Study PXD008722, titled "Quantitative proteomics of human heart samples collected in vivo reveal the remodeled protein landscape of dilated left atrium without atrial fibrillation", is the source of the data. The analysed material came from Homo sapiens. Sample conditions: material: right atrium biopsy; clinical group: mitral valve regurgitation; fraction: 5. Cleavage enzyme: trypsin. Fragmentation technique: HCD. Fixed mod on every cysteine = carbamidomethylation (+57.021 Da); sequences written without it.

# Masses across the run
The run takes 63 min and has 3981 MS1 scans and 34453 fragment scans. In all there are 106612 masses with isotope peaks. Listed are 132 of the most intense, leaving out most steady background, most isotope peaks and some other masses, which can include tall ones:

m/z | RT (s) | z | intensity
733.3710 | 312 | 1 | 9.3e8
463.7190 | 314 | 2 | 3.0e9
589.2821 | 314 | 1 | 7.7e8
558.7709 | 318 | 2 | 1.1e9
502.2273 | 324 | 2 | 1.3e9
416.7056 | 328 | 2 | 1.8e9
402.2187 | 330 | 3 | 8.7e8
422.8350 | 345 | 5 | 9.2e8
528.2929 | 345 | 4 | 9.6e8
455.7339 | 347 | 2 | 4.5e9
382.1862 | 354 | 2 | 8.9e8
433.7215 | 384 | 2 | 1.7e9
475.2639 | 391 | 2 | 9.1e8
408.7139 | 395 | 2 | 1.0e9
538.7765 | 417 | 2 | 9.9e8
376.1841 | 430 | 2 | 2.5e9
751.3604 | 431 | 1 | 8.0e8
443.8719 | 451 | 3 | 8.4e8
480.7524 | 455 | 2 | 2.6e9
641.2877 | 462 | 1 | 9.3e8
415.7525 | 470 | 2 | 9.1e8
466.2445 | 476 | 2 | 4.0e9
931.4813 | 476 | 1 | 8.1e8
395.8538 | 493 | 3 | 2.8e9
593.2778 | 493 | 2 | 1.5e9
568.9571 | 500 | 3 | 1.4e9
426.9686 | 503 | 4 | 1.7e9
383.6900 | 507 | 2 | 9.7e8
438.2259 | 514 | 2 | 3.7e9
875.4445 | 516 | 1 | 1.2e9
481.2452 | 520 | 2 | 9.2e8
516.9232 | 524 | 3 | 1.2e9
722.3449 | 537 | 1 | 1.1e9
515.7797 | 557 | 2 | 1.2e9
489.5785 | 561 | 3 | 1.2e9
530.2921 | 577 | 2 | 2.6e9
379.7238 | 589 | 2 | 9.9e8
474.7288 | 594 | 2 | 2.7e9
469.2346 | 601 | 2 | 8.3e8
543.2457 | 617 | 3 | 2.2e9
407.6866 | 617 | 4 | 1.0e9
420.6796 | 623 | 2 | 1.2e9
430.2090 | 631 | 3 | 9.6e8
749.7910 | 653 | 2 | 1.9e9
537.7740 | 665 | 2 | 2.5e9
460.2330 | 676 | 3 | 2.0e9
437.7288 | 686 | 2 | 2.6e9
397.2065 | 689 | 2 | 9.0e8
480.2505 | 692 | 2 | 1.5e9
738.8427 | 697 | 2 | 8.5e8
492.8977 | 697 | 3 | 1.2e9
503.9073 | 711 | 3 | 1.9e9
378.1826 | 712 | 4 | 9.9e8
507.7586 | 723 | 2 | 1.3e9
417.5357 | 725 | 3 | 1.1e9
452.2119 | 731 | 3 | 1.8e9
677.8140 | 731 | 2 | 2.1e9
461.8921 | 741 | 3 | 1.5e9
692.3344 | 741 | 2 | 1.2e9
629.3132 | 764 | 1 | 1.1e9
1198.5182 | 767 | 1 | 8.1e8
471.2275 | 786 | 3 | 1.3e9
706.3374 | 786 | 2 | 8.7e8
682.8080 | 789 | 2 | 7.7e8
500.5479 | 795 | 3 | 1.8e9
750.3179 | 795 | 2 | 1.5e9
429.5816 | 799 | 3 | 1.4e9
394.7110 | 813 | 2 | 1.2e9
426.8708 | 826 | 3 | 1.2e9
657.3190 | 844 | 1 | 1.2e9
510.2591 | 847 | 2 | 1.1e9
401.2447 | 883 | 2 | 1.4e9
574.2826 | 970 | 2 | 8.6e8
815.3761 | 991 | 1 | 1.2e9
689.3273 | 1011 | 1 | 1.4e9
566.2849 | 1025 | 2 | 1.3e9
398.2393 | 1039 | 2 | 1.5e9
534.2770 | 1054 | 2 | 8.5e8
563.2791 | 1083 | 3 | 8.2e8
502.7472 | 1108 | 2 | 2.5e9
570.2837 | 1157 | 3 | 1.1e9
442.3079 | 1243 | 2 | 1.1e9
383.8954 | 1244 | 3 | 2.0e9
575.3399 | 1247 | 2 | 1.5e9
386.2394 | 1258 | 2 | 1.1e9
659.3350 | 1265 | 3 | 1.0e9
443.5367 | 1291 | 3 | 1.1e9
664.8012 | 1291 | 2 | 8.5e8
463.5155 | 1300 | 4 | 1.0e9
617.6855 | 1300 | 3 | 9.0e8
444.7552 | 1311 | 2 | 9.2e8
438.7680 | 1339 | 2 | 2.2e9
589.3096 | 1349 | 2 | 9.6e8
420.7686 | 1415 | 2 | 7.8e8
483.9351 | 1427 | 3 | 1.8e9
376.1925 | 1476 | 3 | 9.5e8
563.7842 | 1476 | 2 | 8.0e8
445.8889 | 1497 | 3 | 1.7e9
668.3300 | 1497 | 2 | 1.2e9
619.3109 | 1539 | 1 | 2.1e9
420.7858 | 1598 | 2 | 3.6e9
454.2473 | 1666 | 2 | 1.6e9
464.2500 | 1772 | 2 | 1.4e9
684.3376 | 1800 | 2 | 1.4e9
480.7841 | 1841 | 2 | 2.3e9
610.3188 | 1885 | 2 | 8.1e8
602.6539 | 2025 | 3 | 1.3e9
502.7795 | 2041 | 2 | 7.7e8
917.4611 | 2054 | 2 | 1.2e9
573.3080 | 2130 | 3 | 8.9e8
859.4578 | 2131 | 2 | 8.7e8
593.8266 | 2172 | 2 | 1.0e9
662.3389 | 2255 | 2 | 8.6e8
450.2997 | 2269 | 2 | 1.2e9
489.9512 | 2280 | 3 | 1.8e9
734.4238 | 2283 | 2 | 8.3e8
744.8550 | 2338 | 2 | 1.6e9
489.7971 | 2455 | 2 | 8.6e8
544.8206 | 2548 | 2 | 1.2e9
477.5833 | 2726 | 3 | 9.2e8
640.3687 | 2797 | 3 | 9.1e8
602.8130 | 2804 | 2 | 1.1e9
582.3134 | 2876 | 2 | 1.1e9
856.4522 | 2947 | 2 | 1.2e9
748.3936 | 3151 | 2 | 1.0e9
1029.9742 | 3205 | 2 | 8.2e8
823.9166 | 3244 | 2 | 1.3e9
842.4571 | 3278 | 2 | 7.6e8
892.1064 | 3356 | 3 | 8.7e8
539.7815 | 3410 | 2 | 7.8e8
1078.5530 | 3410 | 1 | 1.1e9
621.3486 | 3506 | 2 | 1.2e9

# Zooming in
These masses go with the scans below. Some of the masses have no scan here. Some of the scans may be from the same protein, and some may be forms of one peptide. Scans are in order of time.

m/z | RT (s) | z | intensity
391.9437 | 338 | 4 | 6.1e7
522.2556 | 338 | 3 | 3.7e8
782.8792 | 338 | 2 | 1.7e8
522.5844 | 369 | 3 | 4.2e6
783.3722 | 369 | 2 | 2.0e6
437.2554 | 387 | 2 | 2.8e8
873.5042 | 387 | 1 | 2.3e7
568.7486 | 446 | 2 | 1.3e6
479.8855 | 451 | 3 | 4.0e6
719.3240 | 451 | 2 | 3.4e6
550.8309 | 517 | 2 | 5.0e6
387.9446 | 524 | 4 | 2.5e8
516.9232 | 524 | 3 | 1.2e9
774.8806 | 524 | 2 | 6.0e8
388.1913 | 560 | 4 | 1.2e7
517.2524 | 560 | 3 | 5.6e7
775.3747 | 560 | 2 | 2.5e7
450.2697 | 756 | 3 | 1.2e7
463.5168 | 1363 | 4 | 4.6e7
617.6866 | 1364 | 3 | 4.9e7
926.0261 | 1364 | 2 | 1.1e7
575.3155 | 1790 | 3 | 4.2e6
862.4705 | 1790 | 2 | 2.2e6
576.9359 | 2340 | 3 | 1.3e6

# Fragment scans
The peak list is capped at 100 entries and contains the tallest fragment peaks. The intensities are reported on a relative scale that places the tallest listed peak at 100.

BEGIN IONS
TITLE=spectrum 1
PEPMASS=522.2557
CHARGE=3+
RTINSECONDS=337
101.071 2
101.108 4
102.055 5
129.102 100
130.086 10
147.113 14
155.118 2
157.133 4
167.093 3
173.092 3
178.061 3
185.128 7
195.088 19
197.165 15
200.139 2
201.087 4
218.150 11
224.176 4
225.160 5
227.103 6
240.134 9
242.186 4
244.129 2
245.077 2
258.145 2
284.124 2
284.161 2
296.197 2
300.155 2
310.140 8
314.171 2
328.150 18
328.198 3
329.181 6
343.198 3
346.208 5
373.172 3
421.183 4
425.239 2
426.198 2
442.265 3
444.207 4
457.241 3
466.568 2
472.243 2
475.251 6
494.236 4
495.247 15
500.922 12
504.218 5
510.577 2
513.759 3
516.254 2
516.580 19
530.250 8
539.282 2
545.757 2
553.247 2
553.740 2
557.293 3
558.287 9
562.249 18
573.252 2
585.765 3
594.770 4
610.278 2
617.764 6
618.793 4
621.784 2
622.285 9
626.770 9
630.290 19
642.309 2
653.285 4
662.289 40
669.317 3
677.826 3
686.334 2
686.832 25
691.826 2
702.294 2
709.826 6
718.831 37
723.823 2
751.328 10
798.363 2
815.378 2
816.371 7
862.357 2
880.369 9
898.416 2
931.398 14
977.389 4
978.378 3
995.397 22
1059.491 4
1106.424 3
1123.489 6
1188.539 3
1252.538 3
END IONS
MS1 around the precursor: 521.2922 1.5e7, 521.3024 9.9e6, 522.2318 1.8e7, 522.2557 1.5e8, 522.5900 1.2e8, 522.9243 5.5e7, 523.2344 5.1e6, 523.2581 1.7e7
Match: KLAEKDEEM[+15.9949]EQAK
P(correct): 99%
Annotation: 129.10 (y1-H2O); 662.29 (y11 2+); 718.83 (y12 2+); 686.83 (y12-CH4SO 2+); 995.40 (y8); 516.58 (parent-NH3 3+); 630.29 (y11-CH4SO 2+); 562.25 (y9 2+); 147.11 (y1); 931.40 (y8-CH4SO); 500.92 (parent-CH4SO 3+); 218.15 (y2); 751.33 (y6); 130.09 (y1-NH3); 626.77 (y10 2+); 880.37 (y7); 622.29 (y5); 240.13 (internal-EK-H2O); 558.29 (y5-CH4SO); 530.25 (y9-CH4SO 2+); 185.13 (internal-LA); 816.37 (y7-CH4SO); 329.18 (y3-NH3); 475.25 (y4); 709.83 (b12 2+); 617.76 (y10-H2O 2+); 1123.49 (y9); 225.16 (b2-NH3); 346.21 (y3); 102.06 (imm(E)); 157.13 (internal-LA-CO); 201.09 (internal-AE); 444.21 (internal-AEKD); 101.11 (a1); 594.77 (y10-CH4SO 2+); 1059.49 (y9-CH4SO); 653.29 (y11-H2O 2+); 224.18 (b2-H2O); 977.39 (y8-H2O); 242.19 (b2); 442.27 (b4); 173.09 (internal-AE-CO); 457.24 (y4-H2O); 373.17 (internal-EKD); 343.20 (b6 2+); 978.38 (y8-NH3); 1252.54 (y10); 1188.54 (y10-CH4SO); 328.20 (y3-H2O); 610.28 (b10 2+); 200.14 (y2-H2O); 553.74 (y9-NH3 2+); 516.25 (parent-H2O 3+); 314.17 (internal-LAE); 425.24 (b4-NH3); 472.24 (b8 2+); 245.08 (internal-DE); 553.25 (y9-H2O 2+); 545.76 (b9 2+); 101.07 (imm(Q)); 244.13 (internal-KD); 296.20 (b3-NH3); 862.36 (y7-H2O); 258.15 (internal-EK)

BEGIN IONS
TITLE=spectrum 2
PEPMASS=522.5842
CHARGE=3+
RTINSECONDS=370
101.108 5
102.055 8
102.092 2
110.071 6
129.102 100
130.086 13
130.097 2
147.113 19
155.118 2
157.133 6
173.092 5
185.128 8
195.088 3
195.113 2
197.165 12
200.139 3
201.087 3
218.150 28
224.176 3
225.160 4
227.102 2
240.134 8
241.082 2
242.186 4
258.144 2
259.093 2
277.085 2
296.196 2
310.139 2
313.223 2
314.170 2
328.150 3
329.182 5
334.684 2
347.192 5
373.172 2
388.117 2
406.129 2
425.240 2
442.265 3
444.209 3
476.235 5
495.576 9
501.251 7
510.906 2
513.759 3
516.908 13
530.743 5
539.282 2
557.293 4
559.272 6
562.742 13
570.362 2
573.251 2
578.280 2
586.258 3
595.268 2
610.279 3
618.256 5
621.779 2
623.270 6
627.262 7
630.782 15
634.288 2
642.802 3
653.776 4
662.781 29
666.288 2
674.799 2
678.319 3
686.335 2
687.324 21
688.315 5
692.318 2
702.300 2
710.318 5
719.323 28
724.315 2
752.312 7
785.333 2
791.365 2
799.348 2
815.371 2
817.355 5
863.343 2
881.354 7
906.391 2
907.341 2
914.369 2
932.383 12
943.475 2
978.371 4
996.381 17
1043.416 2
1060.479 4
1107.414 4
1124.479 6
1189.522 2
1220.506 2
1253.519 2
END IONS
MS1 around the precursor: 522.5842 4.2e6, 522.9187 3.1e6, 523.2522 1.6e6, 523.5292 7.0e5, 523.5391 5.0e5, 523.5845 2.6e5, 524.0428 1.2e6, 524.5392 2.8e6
Compared with scan 1, this peptide measures about 0.99 Da heavier. The peaks in common include that scan's b2, b4, b10 2+, y1 and y2. Moved by the same mass, divided by the ion's charge: that scan's b12 2+ to 710.32, y3 to 347.19, y4 to 476.24, y5 to 623.27, y6 to 752.31.
Match: KLAEKDEEM[+15.9949]EQ[+0.9840]AK
P(correct): 99%
Annotation: 129.10 (y1-H2O); 662.78 (y11 2+); 218.15 (y2); 719.32 (y12 2+); 687.32 (y12-CH4SO 2+); 147.11 (y1); 996.38 (y8); 630.78 (y11-CH4SO 2+); 130.09 (y1-NH3); 562.74 (y9 2+); 516.91 (parent-NH3 3+); 932.38 (y8-CH4SO); 240.13 (internal-EK-H2O); 185.13 (internal-LA); 102.06 (imm(E)); 501.25 (parent-CH4SO 3+); 881.35 (y7); 752.31 (y6); 627.26 (y10 2+); 623.27 (y5); 1124.48 (y9); 559.27 (y5-CH4SO); 157.13 (internal-LA-CO); 688.32 (y6-CH4SO); 618.26 (y10-H2O 2+); 530.74 (y9-CH4SO 2+); 817.36 (y7-CH4SO); 329.18 (y3-H2O); 173.09 (internal-AE-CO); 101.11 (a1); 476.24 (y4); 347.19 (y3); 710.32 (b12 2+); 978.37 (y8-H2O); 225.16 (b2-NH3); 653.78 (y11-H2O 2+); 1060.48 (y9-CH4SO); 242.19 (b2); 224.18 (b2-H2O); 201.09 (internal-AE); 444.21 (internal-AEKD); 442.27 (b4); 200.14 (y2-H2O); 610.28 (b10 2+); 277.09 (internal-EM[+15.9949]); 1253.52 (y10); 334.68 (b6-NH3 2+); 595.27 (y10-CH4SO 2+); 674.80 (b11 2+); 314.17 (internal-LAE); 258.14 (internal-EK); 863.34 (y7-H2O); 296.20 (b3-NH3); 1189.52 (y10-CH4SO); 666.29 (b11-NH3 2+); 406.13 (internal-EEM[+15.9949]); 259.09 (internal-EE); 373.17 (internal-EKD); 943.48 (b8); 570.36 (b5); 313.22 (b3); 388.12 (internal-EEM[+15.9949]-H2O); 425.24 (b4-NH3); 241.08 (internal-EE-H2O)

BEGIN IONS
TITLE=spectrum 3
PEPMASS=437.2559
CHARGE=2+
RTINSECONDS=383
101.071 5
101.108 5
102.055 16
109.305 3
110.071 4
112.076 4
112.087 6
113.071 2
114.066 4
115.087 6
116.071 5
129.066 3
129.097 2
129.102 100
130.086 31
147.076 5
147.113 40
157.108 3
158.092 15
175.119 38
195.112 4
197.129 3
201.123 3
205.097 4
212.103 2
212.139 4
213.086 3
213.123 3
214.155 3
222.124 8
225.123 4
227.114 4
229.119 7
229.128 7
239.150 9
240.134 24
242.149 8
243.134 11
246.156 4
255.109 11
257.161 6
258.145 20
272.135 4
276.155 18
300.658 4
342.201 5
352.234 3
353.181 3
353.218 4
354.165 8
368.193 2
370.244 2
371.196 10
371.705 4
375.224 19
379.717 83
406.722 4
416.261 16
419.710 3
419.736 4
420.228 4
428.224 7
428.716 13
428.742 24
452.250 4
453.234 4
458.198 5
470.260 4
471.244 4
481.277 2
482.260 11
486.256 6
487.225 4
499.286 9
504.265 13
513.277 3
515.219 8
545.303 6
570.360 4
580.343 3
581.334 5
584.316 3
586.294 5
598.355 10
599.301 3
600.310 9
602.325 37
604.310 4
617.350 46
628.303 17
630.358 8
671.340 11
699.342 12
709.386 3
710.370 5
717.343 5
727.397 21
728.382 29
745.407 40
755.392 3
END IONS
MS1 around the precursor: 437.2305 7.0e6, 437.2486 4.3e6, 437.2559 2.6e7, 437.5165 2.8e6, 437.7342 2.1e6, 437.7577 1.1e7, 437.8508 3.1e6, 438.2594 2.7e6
Match: KQLEVEK
P(correct): 99%
Annotation: 129.10 (y1-H2O); 617.35 (y5); 147.11 (y1); 745.41 (y6); 130.09 (y1-NH3); 728.38 (y6-NH3); 240.13 (b2-NH3); 428.74 (parent-NH3 2+); 727.40 (b6); 258.15 (y2-H2O); 375.22 (y3); 276.16 (y2); 102.06 (imm(E)); 504.27 (y4); 482.26 (b4-NH3); 598.36 (b5); 239.15 (b2-H2O); 499.29 (b4); 257.16 (b2); 486.26 (y4-H2O); 101.07 (imm(Q)); 101.11 (a1); 710.37 (b6-NH3); 581.33 (b5-NH3); 342.20 (internal-LEV); 353.22 (b3-NH3); 470.26 (internal-QLEV); 471.24 (internal-LEVE); 570.36 (a5); 352.23 (b3-H2O); 580.34 (b5-H2O); 709.39 (b6-H2O); 370.24 (b3); 481.28 (b4-H2O)
Probably co-isolated: DRGEGLAR, 2+, precursor 437.23. Ions: 175.12 (y1); 246.16 (y2); 272.14 (b2); 416.26 (y4); 458.20 (b4); 515.22 (b5); 545.30 (y5); 602.33 (y6); 628.30 (b6); 699.34 (b7)

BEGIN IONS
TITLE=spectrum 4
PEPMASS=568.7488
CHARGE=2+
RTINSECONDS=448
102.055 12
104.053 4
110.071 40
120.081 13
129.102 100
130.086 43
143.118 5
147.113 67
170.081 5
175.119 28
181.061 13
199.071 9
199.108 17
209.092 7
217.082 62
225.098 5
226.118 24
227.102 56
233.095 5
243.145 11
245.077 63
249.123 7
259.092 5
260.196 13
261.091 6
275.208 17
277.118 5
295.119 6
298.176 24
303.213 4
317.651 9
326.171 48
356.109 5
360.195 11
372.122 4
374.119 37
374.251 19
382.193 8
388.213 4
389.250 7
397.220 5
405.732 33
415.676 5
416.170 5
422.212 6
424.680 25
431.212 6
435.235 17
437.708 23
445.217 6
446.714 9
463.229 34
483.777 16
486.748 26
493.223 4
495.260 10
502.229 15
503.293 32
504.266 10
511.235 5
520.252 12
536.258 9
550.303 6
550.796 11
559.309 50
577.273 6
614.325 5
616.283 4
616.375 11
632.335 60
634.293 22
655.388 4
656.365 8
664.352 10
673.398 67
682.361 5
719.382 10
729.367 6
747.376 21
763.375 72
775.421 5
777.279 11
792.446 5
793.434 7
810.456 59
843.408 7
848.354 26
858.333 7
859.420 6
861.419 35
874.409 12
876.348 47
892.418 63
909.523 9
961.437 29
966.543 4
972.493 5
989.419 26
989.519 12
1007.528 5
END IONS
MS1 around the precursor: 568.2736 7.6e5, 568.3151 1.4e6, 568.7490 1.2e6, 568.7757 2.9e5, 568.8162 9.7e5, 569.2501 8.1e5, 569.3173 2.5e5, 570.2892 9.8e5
Match: DEEMEQ[+0.9840]AKR
P(correct): 99%
Annotation: 763.38 (y6); 245.08 (b2); 892.42 (y7); 217.08 (a2); 632.34 (y5); 374.12 (b3); 503.29 (y4); 175.12 (y1); 437.71 (y7-H2O 2+); 374.25 (y3); 502.23 (y8-H2O 2+); 102.06 (imm(E)); 874.41 (y7-H2O); 446.71 (y7 2+); 382.19 (y6 2+); 614.33 (y5-H2O); 356.11 (b3-H2O); 511.24 (y8 2+); 104.05 (imm(M)); 303.21 (y2)

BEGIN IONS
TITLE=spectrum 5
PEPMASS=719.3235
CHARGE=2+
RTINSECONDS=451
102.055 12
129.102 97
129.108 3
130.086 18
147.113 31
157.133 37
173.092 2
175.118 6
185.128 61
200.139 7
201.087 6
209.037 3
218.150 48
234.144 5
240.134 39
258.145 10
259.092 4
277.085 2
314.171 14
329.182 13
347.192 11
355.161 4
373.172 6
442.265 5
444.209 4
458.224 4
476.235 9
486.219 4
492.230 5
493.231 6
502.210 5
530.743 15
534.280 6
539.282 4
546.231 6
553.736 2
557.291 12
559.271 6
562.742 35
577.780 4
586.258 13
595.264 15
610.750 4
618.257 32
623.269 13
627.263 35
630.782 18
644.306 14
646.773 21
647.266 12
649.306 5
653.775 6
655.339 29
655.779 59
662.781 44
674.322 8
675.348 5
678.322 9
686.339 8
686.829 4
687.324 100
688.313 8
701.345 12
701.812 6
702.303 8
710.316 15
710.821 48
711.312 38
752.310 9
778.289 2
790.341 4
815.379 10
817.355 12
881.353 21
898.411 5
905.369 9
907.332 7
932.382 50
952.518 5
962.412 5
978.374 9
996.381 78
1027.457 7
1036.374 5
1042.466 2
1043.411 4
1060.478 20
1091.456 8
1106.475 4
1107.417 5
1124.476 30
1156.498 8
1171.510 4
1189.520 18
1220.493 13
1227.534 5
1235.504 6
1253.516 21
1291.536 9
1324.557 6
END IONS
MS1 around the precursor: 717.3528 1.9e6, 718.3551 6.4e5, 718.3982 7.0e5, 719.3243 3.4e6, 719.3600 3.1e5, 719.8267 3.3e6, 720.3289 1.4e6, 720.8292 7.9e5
Against scan 2, this peptide measures about 128.10 Da lighter. The peaks in common include that scan's y6, y7, y8, y9, y9 2+, y10, y10 2+ and y11 2+. Moved by the same mass, divided by the ion's charge: scan 2's b3 to 185.13 (b2 here), b4 to 314.17 (b3 here), b5 to 442.27 (b4 here), b8 to 815.38 (b7 here), b10 2+ to 546.23 (b9 2+ here).
Match: LAEKDEEM[+15.9949]EQ[+0.9840]AK
P(correct): 99%
Annotation: 687.32 (parent-CH4SO 2+); 129.10 (y1-H2O); 996.38 (y8); 185.13 (b2); 932.38 (y8-CH4SO); 218.15 (y2); 662.78 (y11 2+); 240.13 (internal-EK-H2O); 157.13 (a2); 562.74 (y9 2+); 627.26 (y10 2+); 618.26 (y10-H2O 2+); 147.11 (y1); 1124.48 (y9); 881.35 (y7); 1253.52 (y10); 1060.48 (y9-CH4SO); 630.78 (y11-CH4SO 2+); 130.09 (y1-NH3); 1189.52 (y10-CH4SO); 530.74 (y9-CH4SO 2+); 595.26 (y10-CH4SO 2+); 710.32 (parent-H2O 2+); 314.17 (b3); 329.18 (y3-H2O); 623.27 (y5); 1220.49 (b10); 817.36 (y7-CH4SO); 102.06 (imm(E)); 557.29 (b5); 347.19 (y3); 815.38 (b7); 258.15 (internal-EK); 752.31 (y6); 476.24 (y4); 1291.54 (b11); 978.37 (y8-H2O); 1156.50 (b10-CH4SO); 686.34 (b6); 688.31 (y6-CH4SO); 1091.46 (b9); 200.14 (y2-H2O); 1027.46 (b9-CH4SO); 373.17 (internal-EKD); 201.09 (internal-AE); 559.27 (y5-CH4SO); 1235.50 (y10-H2O); 1324.56 (y11); 653.78 (y11-H2O 2+); 546.23 (b9 2+); 962.41 (b8); 1227.53 (b11-CH4SO); 502.21 (internal-EKDE); 442.27 (b4); 898.41 (b8-CH4SO); 259.09 (internal-EE); 444.21 (internal-AEKD); 539.28 (b5-H2O); 610.75 (b10 2+); 1106.48 (y9-H2O); 458.22 (y4-H2O); 355.16 (internal-EKD-H2O); 173.09 (internal-AE-CO); 553.74 (y9-H2O 2+); 277.09 (internal-EM[+15.9949])

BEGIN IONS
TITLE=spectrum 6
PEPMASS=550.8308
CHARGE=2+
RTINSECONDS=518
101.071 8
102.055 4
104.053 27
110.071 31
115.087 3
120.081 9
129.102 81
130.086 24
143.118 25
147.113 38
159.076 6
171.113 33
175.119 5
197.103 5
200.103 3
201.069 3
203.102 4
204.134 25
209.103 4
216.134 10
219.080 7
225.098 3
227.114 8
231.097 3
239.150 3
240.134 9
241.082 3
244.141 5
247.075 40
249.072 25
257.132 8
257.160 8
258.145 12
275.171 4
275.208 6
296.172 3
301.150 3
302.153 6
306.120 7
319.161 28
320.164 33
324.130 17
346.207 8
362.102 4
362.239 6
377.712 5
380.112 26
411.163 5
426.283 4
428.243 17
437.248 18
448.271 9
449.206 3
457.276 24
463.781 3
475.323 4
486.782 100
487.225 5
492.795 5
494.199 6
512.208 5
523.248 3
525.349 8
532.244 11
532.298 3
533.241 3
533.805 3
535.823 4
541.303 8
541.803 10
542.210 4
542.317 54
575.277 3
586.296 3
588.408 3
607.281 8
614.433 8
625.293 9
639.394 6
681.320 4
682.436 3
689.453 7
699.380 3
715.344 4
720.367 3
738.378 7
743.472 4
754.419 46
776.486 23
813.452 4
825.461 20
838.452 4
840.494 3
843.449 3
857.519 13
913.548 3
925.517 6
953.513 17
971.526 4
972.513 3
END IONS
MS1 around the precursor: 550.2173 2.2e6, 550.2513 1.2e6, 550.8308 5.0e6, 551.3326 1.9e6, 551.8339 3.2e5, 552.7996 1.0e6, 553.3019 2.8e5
Match: SRNEVLRVK
P(correct): 99%
Annotation: 129.10 (y1-H2O); 542.32 (parent-NH3 2+); 147.11 (y1); 130.09 (y1-NH3); 428.24 (b7 2+); 857.52 (y7); 227.11 (b2-NH3); 614.43 (y5); 487.23 (b4); 244.14 (b2); 102.06 (imm(E)); 743.47 (y6); 838.45 (b7-NH3); 586.30 (b5); 840.49 (y7-NH3); 699.38 (b6)
Probably co-isolated: DAHSTLLSKK, 2+, precursor 550.31. Ions: 275.21 (y2); 324.13 (b3); 362.24 (y3); 411.16 (b4); 475.32 (y4); 512.21 (b5); 588.41 (y5); 625.29 (b6); 689.45 (y6); 738.38 (b7); 776.49 (y7); 913.55 (y8)

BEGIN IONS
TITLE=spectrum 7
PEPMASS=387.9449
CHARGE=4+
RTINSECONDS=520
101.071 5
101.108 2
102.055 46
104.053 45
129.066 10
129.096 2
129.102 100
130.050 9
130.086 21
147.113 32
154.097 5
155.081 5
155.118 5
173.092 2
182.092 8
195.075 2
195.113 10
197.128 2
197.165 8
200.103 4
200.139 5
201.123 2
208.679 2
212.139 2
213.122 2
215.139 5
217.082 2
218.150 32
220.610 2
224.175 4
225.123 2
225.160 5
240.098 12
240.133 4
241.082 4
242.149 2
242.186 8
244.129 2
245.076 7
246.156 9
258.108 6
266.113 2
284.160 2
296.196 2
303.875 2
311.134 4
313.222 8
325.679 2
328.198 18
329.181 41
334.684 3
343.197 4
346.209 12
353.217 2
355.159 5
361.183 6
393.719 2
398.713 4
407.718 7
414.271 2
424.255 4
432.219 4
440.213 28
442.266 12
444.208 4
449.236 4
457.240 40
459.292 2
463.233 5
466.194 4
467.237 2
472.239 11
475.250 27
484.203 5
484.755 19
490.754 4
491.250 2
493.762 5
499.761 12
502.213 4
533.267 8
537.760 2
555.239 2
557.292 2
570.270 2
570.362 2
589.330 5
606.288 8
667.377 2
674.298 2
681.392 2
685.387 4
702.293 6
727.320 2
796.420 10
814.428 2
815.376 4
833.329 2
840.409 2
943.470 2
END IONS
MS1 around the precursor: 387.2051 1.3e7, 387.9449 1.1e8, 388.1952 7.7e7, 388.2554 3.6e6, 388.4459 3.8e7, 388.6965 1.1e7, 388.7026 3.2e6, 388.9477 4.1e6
Against scan 1, the neutral mass is about 15.99 Da lighter. Shared peaks include scan 1's b2, b4, b6 2+, b8 2+, y1, y2, y3 and y4. Shifted by that mass, divided by the ion's charge: that scan's b9 2+ to 537.76, y5 to 606.29.
Match: KLAEKDEEMEQAK
P(correct): 99%
Annotation: 129.10 (y1-H2O); 102.06 (imm(E)); 104.05 (imm(M)); 329.18 (y3-NH3); 457.24 (y4-H2O); 218.15 (y2); 147.11 (y1); 475.25 (y4); 130.09 (y1-NH3); 328.20 (y3-H2O); 346.21 (y3); 442.27 (b4); 240.10 (internal-EQ-H2O); 472.24 (b8 2+); 796.42 (b7-H2O); 242.19 (b2); 313.22 (b3); 606.29 (y5); 407.72 (b7 2+); 245.08 (internal-DE); 258.11 (internal-EQ); 463.23 (b8-H2O 2+); 200.14 (y2-H2O); 225.16 (b2-NH3); 101.07 (imm(Q)); 224.18 (b2-H2O); 343.20 (b6 2+); 200.10 (internal-QA); 502.21 (internal-EKDE); 398.71 (b7-H2O 2+); 424.26 (b4-H2O); 685.39 (b6); 444.21 (internal-AEKD); 334.68 (b6-NH3 2+); 537.76 (b9 2+); 667.38 (b6-H2O); 213.12 (b4-NH3 2+); 217.08 (internal-DE-CO); 414.27 (a4); 943.47 (b8); 101.11 (a1); 814.43 (b7); 244.13 (internal-KD); 201.12 (y2-NH3); 570.36 (b5); 296.20 (b3-NH3)

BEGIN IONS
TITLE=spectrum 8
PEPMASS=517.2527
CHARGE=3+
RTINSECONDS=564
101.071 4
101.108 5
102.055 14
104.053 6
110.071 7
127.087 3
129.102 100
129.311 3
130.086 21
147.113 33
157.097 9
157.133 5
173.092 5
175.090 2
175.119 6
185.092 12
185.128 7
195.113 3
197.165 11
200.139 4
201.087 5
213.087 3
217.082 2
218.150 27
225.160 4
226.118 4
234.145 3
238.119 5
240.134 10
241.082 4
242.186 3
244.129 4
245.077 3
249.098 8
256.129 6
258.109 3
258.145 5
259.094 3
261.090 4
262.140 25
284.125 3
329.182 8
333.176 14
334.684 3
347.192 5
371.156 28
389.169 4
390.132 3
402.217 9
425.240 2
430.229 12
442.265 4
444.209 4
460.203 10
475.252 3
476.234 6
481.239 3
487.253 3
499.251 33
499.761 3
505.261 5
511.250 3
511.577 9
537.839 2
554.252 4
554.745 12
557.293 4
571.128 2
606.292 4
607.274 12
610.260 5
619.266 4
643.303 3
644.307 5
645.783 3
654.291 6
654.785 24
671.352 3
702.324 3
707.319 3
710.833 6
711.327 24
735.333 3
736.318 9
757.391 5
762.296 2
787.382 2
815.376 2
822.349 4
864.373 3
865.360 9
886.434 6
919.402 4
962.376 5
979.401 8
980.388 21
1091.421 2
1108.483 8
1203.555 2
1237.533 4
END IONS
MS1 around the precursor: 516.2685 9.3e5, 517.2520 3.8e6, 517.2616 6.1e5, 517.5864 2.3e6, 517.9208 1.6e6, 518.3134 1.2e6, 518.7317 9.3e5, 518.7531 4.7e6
Compared with scan 7, this peptide measures about 0.99 Da heavier. Recurring here: that scan's b2, b4, y1 and y2. Moved by the same mass: scan 7's y3 to 347.19, y4 to 476.23, y5 to 607.27.
Match: KLAEKDEEMEQ[+0.9840]AK
P(correct): 99%
Annotation: 129.10 (y1-H2O); 147.11 (y1); 218.15 (y2); 711.33 (y12 2+); 654.79 (y11 2+); 980.39 (y8); 130.09 (y1-NH3); 102.06 (imm(E)); 607.27 (y5); 554.75 (y9 2+); 865.36 (y7); 511.58 (parent-NH3 3+); 736.32 (y6); 329.18 (y3-H2O); 1108.48 (y9); 476.23 (y4); 104.05 (imm(M)); 347.19 (y3); 962.38 (y8-H2O); 101.11 (a1); 610.26 (y10-H2O 2+); 444.21 (internal-AEKD); 200.14 (y2-H2O); 442.27 (b4); 619.27 (y10 2+); 225.16 (b2-NH3); 1237.53 (y10); 390.13 (internal-EEM); 702.32 (b12 2+); 511.25 (parent-H2O 3+); 334.68 (b6-NH3 2+); 645.78 (y11-H2O 2+); 242.19 (b2); 425.24 (b4-NH3); 1203.56 (b10)

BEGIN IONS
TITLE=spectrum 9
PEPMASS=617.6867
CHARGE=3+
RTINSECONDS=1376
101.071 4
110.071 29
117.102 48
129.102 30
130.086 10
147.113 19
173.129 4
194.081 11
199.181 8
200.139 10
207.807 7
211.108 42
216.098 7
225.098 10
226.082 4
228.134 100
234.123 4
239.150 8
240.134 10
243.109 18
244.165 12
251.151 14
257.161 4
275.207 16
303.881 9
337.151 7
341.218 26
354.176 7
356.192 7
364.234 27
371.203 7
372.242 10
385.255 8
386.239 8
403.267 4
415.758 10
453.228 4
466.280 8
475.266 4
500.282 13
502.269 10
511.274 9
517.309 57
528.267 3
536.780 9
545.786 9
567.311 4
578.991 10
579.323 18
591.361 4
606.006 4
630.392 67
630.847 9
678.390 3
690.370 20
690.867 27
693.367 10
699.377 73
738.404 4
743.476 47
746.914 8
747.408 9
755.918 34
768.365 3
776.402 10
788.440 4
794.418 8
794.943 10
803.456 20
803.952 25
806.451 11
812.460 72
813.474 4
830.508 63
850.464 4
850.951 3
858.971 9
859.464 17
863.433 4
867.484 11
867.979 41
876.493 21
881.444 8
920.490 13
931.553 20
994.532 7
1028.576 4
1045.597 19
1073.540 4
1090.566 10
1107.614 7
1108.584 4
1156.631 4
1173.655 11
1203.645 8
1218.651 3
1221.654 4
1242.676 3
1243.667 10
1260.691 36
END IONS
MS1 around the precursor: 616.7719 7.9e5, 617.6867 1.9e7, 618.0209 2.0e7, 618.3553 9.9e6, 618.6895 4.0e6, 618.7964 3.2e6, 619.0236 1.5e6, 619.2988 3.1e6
Match: VQLLHSQNTSLINQKK
P(correct): 99%
Annotation: 228.13 (b2); 699.38 (y12 2+); 812.46 (y14 2+); 630.39 (y5); 830.51 (y7); 517.31 (y4); 743.48 (y6); 211.11 (b2-NH3); 867.98 (y15-NH3 2+); 1260.69 (y11); 755.92 (y13 2+); 129.10 (y1-H2O); 110.07 (imm(H)); 690.87 (y12-NH3 2+); 364.23 (internal-LLH); 341.22 (b3); 803.95 (y14-NH3 2+); 876.49 (y15 2+); 803.46 (y14-H2O 2+); 690.37 (y12-H2O 2+); 931.55 (y8); 1045.60 (y9); 147.11 (y1); 243.11 (internal-QN); 275.21 (y2); 251.15 (internal-LH); 920.49 (b8); 500.28 (y4-NH3); 867.48 (y15-H2O 2+); 806.45 (b7); 1173.66 (y10); 1090.57 (b10-H2O); 1243.67 (y11-NH3); 225.10 (internal-HS); 502.27 (b9-H2O 2+); 372.24 (y6 2+); 200.14 (a2); 130.09 (y1-NH3); 415.76 (y7 2+); 747.41 (y13-NH3 2+); 545.79 (b10-H2O 2+); 630.85 (y11 2+); 511.27 (b9 2+); 385.26 (y3-H2O); 746.91 (y13-H2O 2+); 386.24 (y3-NH3); 466.28 (y8 2+); 1203.65 (b11-H2O); 216.10 (internal-SQ); 356.19 (internal-INQ); 371.20 (internal-NQK); 101.07 (imm(Q)); 788.44 (b7-H2O); 591.36 (b5); 403.27 (y3); 1156.63 (y10-NH3); 1221.65 (b11); 257.16 (internal-QK); 813.47 (y7-NH3); 1028.58 (y9-NH3); 1242.68 (y11-H2O); 678.39 (b6)

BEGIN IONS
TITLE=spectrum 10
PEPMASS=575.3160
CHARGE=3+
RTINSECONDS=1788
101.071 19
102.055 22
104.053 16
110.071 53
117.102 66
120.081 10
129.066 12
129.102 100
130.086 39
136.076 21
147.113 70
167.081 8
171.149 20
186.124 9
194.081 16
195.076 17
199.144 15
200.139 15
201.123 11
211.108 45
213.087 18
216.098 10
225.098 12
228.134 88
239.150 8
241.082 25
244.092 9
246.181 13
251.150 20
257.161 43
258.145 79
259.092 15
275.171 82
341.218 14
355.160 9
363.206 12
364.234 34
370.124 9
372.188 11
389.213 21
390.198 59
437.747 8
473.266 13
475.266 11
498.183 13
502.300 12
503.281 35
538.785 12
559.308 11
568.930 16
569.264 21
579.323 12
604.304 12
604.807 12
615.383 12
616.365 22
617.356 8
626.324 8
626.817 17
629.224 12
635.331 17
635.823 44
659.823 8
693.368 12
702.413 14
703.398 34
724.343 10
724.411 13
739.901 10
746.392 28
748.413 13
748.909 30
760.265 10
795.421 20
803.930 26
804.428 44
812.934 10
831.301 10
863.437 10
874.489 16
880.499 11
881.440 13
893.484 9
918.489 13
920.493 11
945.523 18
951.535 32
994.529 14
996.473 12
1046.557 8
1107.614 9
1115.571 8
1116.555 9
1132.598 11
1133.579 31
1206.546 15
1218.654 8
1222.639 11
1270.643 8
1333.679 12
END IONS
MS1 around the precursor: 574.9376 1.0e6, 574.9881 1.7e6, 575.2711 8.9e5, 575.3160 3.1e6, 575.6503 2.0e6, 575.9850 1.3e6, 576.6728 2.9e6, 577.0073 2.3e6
Against scan 9, this peptide measures about 127.11 Da lighter. Shared peaks include scan 9's b2, b3, b8 and y1. Moved by the same mass: scan 9's y4 to 390.20 (y3 here), y5 to 503.28 (y4 here), y6 to 616.37 (y5 here), y7 to 703.40 (y6 here), y9 to 918.49 (y8 here).
Match: VQLLHSQNTSLIN[+0.9840]QK
P(correct): 90%
Annotation: 129.10 (y1-H2O); 228.13 (b2); 275.17 (y2); 258.15 (y2-NH3); 147.11 (y1); 390.20 (y3); 110.07 (imm(H)); 211.11 (b2-NH3); 635.82 (y11 2+); 804.43 (y14-NH3 2+); 257.16 (y2-H2O); 130.09 (y1-NH3); 503.28 (y4); 703.40 (y6); 364.23 (internal-LLH); 1133.58 (y10); 748.91 (y13 2+); 803.93 (y14-H2O 2+); 616.37 (y5); 251.15 (internal-LH); 101.07 (imm(Q)); 626.82 (y11-H2O 2+); 200.14 (a2); 341.22 (b3); 918.49 (y8); 225.10 (internal-HS); 920.49 (b8); 201.12 (internal-SL); 372.19 (y3-H2O); 812.93 (y14 2+); 216.10 (internal-SQ); 739.90 (y13-H2O 2+); 1116.56 (y10-NH3); 244.09 (internal-N[+0.9840]Q); 1046.56 (y9); 1270.64 (y11); 1115.57 (y10-H2O)

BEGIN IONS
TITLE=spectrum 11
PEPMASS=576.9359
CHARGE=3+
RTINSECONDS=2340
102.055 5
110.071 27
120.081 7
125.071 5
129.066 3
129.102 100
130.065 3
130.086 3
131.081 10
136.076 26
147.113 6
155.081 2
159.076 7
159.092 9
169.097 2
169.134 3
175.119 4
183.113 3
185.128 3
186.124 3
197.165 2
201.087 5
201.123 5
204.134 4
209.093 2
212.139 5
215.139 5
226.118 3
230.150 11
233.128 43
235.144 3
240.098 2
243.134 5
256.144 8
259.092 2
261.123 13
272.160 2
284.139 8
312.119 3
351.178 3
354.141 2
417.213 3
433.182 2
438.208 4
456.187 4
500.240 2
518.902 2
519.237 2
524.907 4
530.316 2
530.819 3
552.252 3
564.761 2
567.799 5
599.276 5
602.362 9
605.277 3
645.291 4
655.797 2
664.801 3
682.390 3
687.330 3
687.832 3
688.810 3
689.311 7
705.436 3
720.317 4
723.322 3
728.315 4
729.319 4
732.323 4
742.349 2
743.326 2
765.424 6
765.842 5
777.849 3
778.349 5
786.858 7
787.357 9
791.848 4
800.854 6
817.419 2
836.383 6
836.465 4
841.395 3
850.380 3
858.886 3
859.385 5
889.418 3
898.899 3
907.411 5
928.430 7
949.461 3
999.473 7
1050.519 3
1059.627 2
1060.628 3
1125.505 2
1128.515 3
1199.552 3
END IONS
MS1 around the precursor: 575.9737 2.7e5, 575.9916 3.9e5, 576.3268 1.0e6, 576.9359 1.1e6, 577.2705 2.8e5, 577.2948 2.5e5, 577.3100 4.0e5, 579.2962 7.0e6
Match: SALEEAEASLEHEEGK
P(correct): 99%
Annotation: 129.10 (y1-H2O); 110.07 (imm(H)); 131.08 (a2); 999.47 (y9); 159.08 (b2); 928.43 (y8); 147.11 (y1); 599.28 (y5); 102.06 (imm(E)); 204.13 (y2); 791.85 (b15 2+); 729.32 (y13 2+); 728.32 (y6); 720.32 (y13-H2O 2+); 1199.55 (y11); 664.80 (y12 2+); 186.12 (y2-H2O); 130.09 (y1-NH3); 1128.52 (y10); 564.76 (y10 2+); 655.80 (y12-H2O 2+); 500.24 (y9 2+); 272.16 (b3)

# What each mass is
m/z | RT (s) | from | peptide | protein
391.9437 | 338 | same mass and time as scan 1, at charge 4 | KLAEKDEEM[+15.9949]EQAK | MYH6 (or a close relative)
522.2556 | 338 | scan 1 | KLAEKDEEM[+15.9949]EQAK | MYH6 (or a close relative)
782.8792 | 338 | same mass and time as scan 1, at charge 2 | KLAEKDEEM[+15.9949]EQAK | MYH6 (or a close relative)
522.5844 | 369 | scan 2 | KLAEKDEEM[+15.9949]EQ[+0.9840]AK | MYH6 (or a close relative)
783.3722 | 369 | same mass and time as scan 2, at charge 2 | KLAEKDEEM[+15.9949]EQ[+0.9840]AK | MYH6 (or a close relative)
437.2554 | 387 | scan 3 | KQLEVEK | MYH6
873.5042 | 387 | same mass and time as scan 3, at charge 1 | KQLEVEK | MYH6
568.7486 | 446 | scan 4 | DEEMEQ[+0.9840]AKR | MYH6 (or a close relative)
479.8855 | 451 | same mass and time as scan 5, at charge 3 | LAEKDEEM[+15.9949]EQ[+0.9840]AK | MYH6 (or a close relative)
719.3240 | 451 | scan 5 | LAEKDEEM[+15.9949]EQ[+0.9840]AK | MYH6 (or a close relative)
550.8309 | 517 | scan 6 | SRNEVLRVK | MYH6
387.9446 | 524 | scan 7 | KLAEKDEEMEQAK | MYH6 (or a close relative)
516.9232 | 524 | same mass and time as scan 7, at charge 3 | KLAEKDEEMEQAK | MYH6 (or a close relative)
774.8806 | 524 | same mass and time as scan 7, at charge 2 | KLAEKDEEMEQAK | MYH6 (or a close relative)
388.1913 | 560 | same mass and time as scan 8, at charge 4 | KLAEKDEEMEQ[+0.9840]AK | MYH6 (or a close relative)
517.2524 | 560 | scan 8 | KLAEKDEEMEQ[+0.9840]AK | MYH6 (or a close relative)
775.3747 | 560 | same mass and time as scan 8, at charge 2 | KLAEKDEEMEQ[+0.9840]AK | MYH6 (or a close relative)
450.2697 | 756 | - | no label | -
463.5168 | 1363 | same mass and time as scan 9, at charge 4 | VQLLHSQNTSLINQKK | MYH6 (or a close relative)
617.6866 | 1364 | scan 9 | VQLLHSQNTSLINQKK | MYH6 (or a close relative)
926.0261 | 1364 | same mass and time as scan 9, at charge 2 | VQLLHSQNTSLINQKK | MYH6 (or a close relative)
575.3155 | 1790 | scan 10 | VQLLHSQNTSLIN[+0.9840]QK | MYH6 (or a close relative)
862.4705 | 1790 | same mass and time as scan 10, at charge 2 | VQLLHSQNTSLIN[+0.9840]QK | MYH6 (or a close relative)
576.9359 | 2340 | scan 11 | SALEEAEASLEHEEGK | MYH6 (or a close relative)

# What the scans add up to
- Scans 1, 2, 3, 4, 5, 6, 7, 8, 9, 10 and 11: 8 peptides of Myosin-6 (MYH6, P13533). These scans cover residues 1533-1539, 1544-1559, 1577-1590, 1609-1617 and 1715-1730 of its 1939 residues. 6 of the peptides could also come from a close relative.